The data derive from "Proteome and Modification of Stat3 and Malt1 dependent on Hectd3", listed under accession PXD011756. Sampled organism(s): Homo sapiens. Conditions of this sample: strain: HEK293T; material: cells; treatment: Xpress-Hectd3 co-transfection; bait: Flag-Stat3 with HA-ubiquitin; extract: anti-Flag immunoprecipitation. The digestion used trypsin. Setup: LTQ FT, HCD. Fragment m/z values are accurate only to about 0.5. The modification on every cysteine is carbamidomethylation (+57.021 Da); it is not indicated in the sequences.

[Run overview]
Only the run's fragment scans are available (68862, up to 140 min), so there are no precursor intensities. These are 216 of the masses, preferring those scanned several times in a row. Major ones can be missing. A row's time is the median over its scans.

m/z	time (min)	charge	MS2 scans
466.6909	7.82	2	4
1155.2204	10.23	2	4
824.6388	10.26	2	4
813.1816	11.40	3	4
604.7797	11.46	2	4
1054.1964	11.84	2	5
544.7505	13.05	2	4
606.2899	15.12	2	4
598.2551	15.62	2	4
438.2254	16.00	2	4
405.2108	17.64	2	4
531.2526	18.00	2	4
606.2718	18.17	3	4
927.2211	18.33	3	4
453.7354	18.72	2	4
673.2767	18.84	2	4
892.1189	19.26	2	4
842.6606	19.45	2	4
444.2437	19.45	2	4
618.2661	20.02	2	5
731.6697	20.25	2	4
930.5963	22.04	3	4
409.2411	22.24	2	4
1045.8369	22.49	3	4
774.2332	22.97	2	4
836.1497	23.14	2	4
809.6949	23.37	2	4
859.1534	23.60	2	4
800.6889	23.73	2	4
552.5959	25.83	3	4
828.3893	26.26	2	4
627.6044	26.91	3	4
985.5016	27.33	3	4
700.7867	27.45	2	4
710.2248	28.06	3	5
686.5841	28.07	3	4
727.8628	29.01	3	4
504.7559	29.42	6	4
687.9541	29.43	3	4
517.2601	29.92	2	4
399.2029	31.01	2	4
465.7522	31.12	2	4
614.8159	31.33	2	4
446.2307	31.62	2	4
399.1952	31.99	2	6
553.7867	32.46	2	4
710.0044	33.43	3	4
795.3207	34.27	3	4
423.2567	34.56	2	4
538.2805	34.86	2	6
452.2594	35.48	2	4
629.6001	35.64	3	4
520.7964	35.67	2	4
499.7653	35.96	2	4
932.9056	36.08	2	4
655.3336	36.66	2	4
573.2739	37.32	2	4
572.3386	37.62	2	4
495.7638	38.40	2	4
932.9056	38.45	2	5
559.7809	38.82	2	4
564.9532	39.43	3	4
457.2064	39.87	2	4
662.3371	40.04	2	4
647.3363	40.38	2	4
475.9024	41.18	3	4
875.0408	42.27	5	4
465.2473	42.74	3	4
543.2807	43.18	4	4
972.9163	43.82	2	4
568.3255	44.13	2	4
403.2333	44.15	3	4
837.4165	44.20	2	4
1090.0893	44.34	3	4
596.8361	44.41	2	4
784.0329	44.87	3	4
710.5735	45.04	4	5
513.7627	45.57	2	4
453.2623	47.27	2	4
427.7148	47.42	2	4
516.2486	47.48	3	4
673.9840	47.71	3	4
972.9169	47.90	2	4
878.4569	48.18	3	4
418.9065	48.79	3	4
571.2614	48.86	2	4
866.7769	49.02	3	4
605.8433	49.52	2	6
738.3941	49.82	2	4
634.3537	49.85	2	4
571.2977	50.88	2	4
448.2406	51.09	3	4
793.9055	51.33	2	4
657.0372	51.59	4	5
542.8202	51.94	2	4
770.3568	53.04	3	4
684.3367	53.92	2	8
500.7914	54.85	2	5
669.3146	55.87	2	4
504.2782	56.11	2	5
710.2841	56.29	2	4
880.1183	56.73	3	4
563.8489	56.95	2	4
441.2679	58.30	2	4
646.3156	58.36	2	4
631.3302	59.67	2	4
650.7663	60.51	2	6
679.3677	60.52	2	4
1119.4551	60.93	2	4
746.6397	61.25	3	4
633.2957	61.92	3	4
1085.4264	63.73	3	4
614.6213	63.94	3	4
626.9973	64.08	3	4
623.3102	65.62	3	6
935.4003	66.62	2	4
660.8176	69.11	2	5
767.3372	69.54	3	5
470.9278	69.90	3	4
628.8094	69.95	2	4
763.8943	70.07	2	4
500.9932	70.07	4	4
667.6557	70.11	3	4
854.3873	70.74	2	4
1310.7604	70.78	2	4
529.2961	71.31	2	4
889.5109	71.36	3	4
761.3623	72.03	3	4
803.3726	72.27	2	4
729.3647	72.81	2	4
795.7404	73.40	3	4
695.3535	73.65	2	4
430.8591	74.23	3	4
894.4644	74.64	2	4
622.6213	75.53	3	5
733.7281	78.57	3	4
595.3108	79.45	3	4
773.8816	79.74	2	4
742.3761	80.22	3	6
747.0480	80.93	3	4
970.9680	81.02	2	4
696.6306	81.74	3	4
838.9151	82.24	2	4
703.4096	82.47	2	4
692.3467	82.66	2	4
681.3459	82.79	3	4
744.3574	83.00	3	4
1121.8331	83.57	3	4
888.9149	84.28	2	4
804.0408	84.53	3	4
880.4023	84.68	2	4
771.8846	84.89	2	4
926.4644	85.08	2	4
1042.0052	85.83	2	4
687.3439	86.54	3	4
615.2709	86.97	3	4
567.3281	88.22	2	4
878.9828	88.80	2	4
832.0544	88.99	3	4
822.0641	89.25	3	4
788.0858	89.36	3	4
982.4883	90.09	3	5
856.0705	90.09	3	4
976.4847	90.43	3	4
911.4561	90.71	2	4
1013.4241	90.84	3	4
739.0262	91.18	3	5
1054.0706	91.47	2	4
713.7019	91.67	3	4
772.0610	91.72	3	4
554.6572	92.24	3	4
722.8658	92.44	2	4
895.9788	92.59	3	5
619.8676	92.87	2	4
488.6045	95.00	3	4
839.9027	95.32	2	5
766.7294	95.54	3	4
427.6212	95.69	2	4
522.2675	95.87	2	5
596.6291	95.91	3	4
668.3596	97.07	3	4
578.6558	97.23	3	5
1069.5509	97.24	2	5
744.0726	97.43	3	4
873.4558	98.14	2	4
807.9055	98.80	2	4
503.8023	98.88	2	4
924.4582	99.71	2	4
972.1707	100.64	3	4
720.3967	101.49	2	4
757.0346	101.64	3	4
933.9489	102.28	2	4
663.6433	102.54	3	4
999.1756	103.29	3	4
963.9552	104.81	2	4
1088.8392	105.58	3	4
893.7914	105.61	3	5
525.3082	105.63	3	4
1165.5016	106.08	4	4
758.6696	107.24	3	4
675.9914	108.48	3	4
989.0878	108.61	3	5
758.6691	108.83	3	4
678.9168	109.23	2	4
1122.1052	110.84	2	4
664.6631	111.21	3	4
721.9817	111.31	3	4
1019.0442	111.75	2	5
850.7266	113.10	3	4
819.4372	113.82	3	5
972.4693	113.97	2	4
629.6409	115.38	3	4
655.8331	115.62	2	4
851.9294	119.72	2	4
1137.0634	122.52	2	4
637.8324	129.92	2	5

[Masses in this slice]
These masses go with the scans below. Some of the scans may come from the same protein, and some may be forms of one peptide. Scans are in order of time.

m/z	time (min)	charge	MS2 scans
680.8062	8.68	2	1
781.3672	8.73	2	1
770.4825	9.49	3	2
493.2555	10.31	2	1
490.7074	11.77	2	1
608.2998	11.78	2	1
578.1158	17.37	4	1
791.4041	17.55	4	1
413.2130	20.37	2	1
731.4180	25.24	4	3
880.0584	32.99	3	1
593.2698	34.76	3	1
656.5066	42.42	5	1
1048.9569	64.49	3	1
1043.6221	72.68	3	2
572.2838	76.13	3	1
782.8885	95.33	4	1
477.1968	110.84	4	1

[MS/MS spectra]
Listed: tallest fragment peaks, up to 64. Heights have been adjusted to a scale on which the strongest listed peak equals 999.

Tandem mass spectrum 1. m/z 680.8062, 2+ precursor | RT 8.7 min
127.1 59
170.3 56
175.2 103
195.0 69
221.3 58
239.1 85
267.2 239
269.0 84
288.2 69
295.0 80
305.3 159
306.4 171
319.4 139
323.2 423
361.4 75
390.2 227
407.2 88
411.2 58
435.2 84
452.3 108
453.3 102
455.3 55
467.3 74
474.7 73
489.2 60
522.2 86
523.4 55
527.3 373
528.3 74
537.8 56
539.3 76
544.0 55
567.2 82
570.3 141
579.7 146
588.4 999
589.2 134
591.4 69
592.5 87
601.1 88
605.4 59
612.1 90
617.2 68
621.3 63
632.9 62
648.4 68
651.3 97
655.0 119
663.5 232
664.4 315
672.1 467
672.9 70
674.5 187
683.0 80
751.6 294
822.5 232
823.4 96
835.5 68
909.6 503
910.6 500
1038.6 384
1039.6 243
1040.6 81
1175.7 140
Matched peaks: y1 = 175.2, b3-18 = 305.3, y3 = 319.4, b3 = 323.2, y4 = 390.2, b4-17 = 435.2, b4 = 452.3, y9^2+ = 455.3, b5-17 = 522.2, y5 = 527.3, y5 isotope = 528.3, b5 = 539.3, y11^2+ = 588.4, y6 = 664.4, precursor-18^2+ = 672.1, y7 = 751.6, y8 = 822.5, y8 isotope = 823.4, y9 = 909.6, y10 = 1038.6, y10 isotope = 1039.6, y11 = 1175.7
Assignment: GQHESASHHASGR
Confidence: 99%
Protein: Hornerin (HRNR, Q86YZ3), a common contaminant

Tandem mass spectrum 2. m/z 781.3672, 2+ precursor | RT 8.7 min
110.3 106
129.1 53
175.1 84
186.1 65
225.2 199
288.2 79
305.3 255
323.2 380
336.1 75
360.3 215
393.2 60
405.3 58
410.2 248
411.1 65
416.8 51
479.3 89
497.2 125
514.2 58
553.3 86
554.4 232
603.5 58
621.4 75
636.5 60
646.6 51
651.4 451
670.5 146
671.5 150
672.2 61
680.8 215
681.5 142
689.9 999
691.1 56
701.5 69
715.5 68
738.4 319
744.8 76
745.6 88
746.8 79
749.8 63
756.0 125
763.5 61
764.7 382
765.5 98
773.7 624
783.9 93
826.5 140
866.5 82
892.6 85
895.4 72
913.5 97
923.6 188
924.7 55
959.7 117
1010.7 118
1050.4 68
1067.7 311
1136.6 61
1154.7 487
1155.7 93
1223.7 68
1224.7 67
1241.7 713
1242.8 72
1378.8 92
Matched peaks: immonium H = 110.3, y1 = 175.1, a2 = 186.1, a3 = 323.2, y3 = 360.3, y4-18 = 479.3, y4 = 497.2, y5 = 554.4, b7-18 = 621.4, y6 = 651.4, y7 = 738.4, y8 = 866.5, y9 = 923.6, y9 isotope = 924.7, y10 = 1010.7, y11 = 1067.7, y12-18 = 1136.6, y12 = 1154.7, y12 isotope = 1155.7, b14-18 = 1241.7, b14-18 isotope = 1242.8
Assignment: GRHGSGSGQSPGHGQR
Confidence: 99%
Protein: Hornerin (HRNR, Q86YZ3), a common contaminant

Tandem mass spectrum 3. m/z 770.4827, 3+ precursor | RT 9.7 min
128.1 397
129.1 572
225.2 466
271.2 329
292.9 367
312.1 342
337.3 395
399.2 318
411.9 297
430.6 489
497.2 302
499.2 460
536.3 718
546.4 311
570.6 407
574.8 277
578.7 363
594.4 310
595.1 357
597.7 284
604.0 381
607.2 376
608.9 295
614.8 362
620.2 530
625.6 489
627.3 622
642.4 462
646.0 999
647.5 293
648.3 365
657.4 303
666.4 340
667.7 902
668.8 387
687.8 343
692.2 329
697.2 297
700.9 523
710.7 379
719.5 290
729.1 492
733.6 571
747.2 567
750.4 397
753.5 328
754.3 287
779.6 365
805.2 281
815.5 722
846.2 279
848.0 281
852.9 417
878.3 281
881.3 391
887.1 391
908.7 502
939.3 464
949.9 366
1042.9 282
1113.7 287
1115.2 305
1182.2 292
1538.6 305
Matched peaks: y1-18 = 129.1, b5 = 627.3, y6 = 642.4, y13^2+ = 729.1, b9 = 1113.7
Assignment: GRIWNILLFLLTVQLVGIIK
Confidence: 35%

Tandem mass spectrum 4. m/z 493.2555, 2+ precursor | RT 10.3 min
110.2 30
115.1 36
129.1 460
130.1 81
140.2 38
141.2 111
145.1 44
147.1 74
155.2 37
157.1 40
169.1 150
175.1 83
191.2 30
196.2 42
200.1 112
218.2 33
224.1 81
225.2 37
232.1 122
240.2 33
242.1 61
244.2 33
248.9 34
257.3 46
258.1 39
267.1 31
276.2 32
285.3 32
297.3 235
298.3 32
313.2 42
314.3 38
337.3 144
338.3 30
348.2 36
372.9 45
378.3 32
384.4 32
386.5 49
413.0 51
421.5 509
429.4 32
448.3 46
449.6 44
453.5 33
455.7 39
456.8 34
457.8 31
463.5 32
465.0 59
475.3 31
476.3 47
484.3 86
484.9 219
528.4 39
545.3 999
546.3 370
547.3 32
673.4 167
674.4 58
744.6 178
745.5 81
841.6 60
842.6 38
Matched peaks: b2 = 145.1, y1 = 175.1, b3-18 = 224.1, y2 = 232.1, b3 = 242.1, a4 = 285.3, b4 = 313.2, y6^2+ = 337.3, y8^2+ = 421.5, y4 = 448.3, precursor-18^2+ = 484.3, y5-17 = 528.4, y5 = 545.3, y5 isotope = 546.3, y6 = 673.4, y6 isotope = 674.4, y7 = 744.6, y7 isotope = 745.5, y8 = 841.6, y8 isotope = 842.6
Assignment: GSPAKPSEGR
Confidence: 99%
Protein: Isoform 2 of NADH dehydrogenase [ubiquinone] flavoprotein 3, mitochondrial (NDUFV3, P56181-2)

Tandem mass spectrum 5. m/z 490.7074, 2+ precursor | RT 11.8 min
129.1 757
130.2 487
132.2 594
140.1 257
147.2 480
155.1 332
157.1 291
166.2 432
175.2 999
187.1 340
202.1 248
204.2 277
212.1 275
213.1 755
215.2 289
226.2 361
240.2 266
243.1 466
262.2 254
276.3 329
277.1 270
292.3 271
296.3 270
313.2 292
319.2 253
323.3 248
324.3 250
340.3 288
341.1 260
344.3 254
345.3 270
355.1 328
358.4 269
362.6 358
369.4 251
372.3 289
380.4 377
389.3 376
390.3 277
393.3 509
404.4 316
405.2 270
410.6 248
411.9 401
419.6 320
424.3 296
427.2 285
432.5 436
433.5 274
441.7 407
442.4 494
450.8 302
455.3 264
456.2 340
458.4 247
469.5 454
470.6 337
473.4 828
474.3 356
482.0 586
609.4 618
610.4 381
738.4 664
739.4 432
Matched peaks: y1-18 = 157.1, y1 = 175.2, a2 = 215.2, b2-17 = 226.2, b2 = 243.1, a3 = 344.3, b3 = 372.3, y3 = 393.3, precursor-18^2+ = 482.0, y5 = 609.4, y6 = 738.4
Assignment: NQESESMR
Confidence: 98%
Protein: Pre-mRNA cleavage complex 2 protein Pcf11 (PCF11, O94913)

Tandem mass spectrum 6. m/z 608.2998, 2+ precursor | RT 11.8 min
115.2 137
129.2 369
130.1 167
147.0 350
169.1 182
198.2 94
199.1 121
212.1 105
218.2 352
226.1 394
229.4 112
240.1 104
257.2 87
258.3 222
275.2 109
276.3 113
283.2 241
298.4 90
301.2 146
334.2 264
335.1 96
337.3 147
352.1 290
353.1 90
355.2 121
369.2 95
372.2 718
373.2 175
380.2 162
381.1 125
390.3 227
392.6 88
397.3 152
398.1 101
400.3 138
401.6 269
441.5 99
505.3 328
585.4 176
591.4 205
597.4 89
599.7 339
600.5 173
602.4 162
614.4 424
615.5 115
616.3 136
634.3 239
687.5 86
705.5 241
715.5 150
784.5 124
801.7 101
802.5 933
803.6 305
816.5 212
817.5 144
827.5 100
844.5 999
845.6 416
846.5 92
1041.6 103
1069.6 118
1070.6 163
Matched peaks: a1 = 129.2, y1 = 147.0, a2 or y2-18 = 257.2, y2 = 275.2, y3-17 = 355.2, y3 or a3 = 372.2, b3 = 400.3, y5-17 = 585.4, b5-17 = 597.4, precursor-18^2+ = 599.7, y5 = 602.4, b5 = 614.4, b5 isotope = 615.5, b6 = 715.5, y7 = 816.5, y7 isotope = 817.5, b7-17 = 827.5, b7 = 844.5, b7 isotope = 845.6, b9 = 1069.6
Assignment: RQDVDTEPQK
Confidence: 99%
Protein: Zinc finger CCCH domain-containing protein 13 (ZC3H13, Q5T200)

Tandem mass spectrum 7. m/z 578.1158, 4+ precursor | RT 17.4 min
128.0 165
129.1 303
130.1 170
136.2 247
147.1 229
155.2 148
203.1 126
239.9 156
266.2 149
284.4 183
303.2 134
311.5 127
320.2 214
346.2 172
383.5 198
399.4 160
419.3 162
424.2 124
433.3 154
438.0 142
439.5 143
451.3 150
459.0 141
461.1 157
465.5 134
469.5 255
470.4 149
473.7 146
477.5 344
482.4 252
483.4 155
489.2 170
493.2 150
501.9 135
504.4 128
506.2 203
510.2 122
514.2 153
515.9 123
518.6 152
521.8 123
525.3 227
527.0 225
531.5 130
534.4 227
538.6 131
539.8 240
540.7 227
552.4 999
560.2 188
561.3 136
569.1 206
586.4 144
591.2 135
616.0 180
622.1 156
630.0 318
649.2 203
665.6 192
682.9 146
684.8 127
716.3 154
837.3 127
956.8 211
Matched peaks: nothing assigned
Assignment: not identified

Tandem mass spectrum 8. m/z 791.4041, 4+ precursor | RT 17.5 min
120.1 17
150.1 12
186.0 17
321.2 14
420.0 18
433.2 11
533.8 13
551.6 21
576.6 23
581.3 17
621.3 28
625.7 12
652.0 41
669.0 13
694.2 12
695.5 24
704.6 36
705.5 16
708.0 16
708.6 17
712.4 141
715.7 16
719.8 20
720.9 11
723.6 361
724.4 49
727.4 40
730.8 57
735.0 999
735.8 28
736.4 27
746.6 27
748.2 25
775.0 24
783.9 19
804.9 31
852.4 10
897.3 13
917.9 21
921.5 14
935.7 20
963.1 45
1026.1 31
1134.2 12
Matched peaks: y6 = 695.5, b14^2+ = 735.0, y28^3+ = 1026.1
Assignment: SRSESFSNGNSESVHPALQRPAEPQVPVR
Confidence: 25%
Protein: Mitogen-activated protein kinase kinase kinase kinase 4 (MAP4K4, O95819), if the peptide is right

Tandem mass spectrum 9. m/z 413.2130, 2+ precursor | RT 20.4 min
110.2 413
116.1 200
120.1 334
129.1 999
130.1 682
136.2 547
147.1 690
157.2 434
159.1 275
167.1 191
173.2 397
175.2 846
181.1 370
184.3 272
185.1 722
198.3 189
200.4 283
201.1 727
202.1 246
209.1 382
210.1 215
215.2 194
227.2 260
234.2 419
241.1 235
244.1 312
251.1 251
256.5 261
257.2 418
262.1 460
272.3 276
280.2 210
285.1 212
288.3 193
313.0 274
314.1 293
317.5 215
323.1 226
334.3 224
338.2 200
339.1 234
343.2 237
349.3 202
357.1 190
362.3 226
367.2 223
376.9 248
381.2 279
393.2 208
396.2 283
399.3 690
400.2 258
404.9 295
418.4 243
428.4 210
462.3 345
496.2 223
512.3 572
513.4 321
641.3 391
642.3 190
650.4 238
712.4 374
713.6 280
Matched peaks: immonium H = 110.2, y1-18 = 129.1, y1 = 147.1, a2 = 157.2, b2-18 = 167.1, b2 = 185.1, b3 = 314.1, y3-17 = 381.2, y4 = 512.3, y5 = 641.3, y5 isotope = 642.3
Assignment: AIENHNK
Confidence: 80%
Protein: E3 SUMO-protein ligase NSE2 (NSMCE2, Q96MF7), if the peptide is right

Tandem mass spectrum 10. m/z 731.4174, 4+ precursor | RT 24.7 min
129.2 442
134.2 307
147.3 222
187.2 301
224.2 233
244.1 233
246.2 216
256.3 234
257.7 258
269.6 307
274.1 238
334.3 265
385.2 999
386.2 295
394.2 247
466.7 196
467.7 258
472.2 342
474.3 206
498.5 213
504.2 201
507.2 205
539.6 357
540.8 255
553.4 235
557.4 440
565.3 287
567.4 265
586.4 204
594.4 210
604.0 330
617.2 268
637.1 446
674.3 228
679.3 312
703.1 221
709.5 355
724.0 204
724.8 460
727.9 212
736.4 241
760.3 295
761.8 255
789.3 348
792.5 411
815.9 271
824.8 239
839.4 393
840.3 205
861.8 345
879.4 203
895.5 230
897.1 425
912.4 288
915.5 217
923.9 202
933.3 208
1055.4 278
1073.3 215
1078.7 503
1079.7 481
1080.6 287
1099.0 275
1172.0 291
Matched peaks: nothing assigned
Assignment: unassigned

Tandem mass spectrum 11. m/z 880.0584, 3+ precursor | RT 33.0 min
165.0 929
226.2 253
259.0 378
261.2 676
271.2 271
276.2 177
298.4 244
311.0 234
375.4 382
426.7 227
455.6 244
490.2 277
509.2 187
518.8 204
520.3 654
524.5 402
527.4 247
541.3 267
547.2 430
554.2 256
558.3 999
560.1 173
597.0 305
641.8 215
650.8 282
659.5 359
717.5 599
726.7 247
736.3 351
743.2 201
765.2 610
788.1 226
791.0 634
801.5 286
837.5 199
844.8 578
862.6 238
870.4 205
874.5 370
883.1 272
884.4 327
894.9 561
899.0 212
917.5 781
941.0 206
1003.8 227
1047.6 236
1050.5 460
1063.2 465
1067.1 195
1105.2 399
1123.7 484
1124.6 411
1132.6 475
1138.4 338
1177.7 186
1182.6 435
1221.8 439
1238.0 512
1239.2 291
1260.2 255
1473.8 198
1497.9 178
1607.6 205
Matched peaks: y2 = 261.2, b2 = 276.2, b3 = 375.4, b4 = 490.2, y5-17 = 541.3, y5 = 558.3, y11-18^2+ = 641.8, y11^2+ = 650.8, y6 = 659.5, y13^2+ = 765.2, b14^2+ = 862.6, precursor-18^3+ = 874.5, b15-18^2+ = 917.5, y19^2+ = 1132.6
Assignment: M[+15.9949]QVDQEEPHVEEQQQQTPAENK
Confidence: 90%
Protein: Heat shock 70 kDa protein 4 (HSPA4, P34932)

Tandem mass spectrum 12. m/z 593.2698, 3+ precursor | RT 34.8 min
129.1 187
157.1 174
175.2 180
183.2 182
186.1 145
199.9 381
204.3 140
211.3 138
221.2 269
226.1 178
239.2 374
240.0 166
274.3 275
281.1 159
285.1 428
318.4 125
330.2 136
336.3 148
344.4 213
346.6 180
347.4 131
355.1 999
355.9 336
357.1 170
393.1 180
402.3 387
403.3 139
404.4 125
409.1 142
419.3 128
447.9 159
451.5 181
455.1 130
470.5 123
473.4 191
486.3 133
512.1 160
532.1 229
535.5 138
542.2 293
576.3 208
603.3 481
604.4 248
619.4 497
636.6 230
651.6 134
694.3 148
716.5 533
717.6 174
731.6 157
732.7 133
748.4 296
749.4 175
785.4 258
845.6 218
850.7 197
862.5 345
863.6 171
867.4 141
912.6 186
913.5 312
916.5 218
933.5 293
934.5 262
Matched peaks: y1 = 175.2, a2 = 211.3, b2-18 = 221.2, b2 = 239.2, y2 = 274.3, b3 = 402.3, y3 = 403.3, y9^2+ = 532.1, b5 = 603.3, b5 isotope = 604.4, y5 = 619.4, b6 = 716.5, b6 isotope = 717.6, y6 = 748.4, y6 isotope = 749.4, y7 = 862.5, y7 isotope = 863.6, b8 = 916.5, y8 = 933.5
Assignment: THYSNIEANESEEVR
Confidence: 99%
Protein: Calpain small subunit 1 (CAPNS1, P04632)

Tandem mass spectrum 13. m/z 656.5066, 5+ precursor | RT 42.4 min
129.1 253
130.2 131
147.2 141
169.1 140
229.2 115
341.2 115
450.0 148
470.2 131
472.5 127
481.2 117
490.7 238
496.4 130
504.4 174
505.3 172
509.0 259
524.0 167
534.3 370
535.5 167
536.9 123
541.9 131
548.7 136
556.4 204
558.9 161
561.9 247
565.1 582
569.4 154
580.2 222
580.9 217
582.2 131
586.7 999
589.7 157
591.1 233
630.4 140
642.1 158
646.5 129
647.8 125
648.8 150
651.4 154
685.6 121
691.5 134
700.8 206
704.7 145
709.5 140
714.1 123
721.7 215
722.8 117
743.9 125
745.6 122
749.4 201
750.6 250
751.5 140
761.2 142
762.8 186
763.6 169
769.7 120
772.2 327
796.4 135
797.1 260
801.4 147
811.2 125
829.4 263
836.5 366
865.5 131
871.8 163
Matched peaks: nothing assigned
Assignment: unknown

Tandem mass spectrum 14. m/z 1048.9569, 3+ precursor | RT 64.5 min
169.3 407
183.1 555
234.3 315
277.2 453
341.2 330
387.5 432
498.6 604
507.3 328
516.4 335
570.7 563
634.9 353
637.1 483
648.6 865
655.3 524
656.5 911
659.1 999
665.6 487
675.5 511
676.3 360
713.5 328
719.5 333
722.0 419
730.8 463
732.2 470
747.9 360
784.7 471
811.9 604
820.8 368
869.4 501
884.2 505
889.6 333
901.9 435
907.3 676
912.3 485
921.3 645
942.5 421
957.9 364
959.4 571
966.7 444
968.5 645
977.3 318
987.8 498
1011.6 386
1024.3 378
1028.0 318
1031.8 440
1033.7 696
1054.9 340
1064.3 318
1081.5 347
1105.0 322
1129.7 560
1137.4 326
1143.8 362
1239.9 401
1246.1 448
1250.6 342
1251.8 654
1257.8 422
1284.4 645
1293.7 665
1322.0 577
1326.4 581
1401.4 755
Matched peaks: nothing assigned
Assignment: no peptide assigned

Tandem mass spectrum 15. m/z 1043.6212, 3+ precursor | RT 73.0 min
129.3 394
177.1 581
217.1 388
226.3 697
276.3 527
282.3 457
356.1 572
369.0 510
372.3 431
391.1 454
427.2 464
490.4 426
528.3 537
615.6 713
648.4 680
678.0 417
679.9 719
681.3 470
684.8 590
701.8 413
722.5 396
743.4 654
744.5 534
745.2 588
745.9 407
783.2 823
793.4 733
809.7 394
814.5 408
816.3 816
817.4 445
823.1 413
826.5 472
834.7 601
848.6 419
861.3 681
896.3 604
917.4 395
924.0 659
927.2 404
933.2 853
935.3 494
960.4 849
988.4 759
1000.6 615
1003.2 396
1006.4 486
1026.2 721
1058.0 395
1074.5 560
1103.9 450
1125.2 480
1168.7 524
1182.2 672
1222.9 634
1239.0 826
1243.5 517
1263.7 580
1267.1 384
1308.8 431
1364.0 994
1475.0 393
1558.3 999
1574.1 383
Matched peaks: a2 = 217.1, y9 or y20-18^2+ = 1003.2, y22^2+ = 1125.2
Assignment: MLTPPLLLLLPLLSALVAAAIDAPKTCSPK isolated at M+1
Confidence: 30%
Other possibilities: TGEDSISTLGLILGVGLLLLLVSILGYSLAK, probability 15%
Different peptides fit this precursor.
Protein: Prolow-density lipoprotein receptor-related protein 1 (LRP1, Q07954), if the peptide is right

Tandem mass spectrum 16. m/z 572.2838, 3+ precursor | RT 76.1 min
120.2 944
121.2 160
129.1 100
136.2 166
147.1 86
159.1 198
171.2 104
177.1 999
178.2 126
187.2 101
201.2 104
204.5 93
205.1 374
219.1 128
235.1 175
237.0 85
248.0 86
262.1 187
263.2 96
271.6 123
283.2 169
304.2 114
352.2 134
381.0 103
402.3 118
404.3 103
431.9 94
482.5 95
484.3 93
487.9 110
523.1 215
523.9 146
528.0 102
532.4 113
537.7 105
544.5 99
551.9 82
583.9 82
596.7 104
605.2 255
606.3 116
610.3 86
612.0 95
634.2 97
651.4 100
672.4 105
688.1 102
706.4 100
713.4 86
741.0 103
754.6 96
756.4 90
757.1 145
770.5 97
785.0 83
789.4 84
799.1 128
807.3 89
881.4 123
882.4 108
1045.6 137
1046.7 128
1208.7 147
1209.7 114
Matched peaks: b2 = 159.1, b4^2+ = 177.1, y2 = 262.1, y8^2+ = 482.5, b6 = 523.1, y10^2+ = 596.7, b7 = 651.4
Assignment: GTPPGLQTDCEALLSR
Confidence: 60%
Protein: snRNA-activating protein complex subunit 1 (SNAPC1, Q16533), if the peptide is right

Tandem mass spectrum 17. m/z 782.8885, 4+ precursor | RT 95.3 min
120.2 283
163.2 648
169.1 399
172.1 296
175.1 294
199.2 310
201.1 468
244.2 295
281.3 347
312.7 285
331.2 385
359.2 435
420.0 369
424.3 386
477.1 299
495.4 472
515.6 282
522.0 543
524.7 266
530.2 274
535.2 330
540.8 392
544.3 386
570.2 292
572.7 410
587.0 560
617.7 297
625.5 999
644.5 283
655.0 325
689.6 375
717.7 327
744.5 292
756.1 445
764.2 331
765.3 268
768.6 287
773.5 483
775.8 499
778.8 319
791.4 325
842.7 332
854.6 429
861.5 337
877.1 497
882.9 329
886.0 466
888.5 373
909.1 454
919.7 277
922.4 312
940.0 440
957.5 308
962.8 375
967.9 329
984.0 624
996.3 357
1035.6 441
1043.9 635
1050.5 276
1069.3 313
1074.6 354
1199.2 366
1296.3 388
Matched peaks: nothing assigned
Assignment: no reliable match

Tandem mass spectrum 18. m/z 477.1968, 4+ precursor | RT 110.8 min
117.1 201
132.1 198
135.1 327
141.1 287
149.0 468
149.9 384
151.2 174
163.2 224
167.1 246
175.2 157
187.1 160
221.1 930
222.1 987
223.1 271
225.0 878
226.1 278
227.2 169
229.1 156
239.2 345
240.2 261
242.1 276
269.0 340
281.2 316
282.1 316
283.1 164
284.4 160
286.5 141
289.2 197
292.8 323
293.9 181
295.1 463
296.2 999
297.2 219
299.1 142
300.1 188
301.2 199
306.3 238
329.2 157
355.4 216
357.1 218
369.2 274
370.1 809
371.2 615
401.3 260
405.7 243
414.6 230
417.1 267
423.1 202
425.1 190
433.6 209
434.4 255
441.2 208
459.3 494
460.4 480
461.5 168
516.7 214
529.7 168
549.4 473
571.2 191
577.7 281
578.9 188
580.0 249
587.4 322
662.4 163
Matched peaks: b2-18 = 167.1, y1 = 175.2, y5 = 549.4
Assignment: SPVDSLSSCSSSYDGSDR
Confidence: 40%

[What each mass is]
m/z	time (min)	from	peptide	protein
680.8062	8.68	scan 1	GQHESASHHASGR	HRNR, a contaminant
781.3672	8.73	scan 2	GRHGSGSGQSPGHGQR	HRNR, a contaminant
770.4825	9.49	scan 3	GRIWNILLFLLTVQLVGIIK (only a guess)	-
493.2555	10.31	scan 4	GSPAKPSEGR	NDUFV3
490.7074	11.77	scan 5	NQESESMR	PCF11
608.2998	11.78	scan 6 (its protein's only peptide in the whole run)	RQDVDTEPQK	ZC3H13 (rests on one peptide)
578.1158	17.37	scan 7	unknown	-
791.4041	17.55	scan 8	SRSESFSNGNSESVHPALQRPAEPQVPVR (only a guess)	MAP4K4, if the peptide is right
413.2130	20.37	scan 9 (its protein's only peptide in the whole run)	AIENHNK (uncertain)	NSMCE2, if the peptide is right (rests on one peptide)
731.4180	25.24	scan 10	unknown	-
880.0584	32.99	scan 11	M[+15.9949]QVDQEEPHVEEQQQQTPAENK	HSPA4
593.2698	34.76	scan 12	THYSNIEANESEEVR	CAPNS1
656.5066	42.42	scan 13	unknown	-
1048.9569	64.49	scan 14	unknown	-
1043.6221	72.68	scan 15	MLTPPLLLLLPLLSALVAAAIDAPKTCSPK isolated at M+1 (only a guess)	LRP1, if the peptide is right
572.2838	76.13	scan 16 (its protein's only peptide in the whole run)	GTPPGLQTDCEALLSR (uncertain)	SNAPC1, if the peptide is right (rests on one peptide)
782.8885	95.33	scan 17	unknown	-
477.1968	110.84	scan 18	SPVDSLSSCSSSYDGSDR (only a guess)	-

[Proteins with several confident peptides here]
- Scans 1 and 2: 2 peptides of Hornerin (HRNR, Q86YZ3), a common contaminant. These scans cover residues 868-896 of its 2850 residues.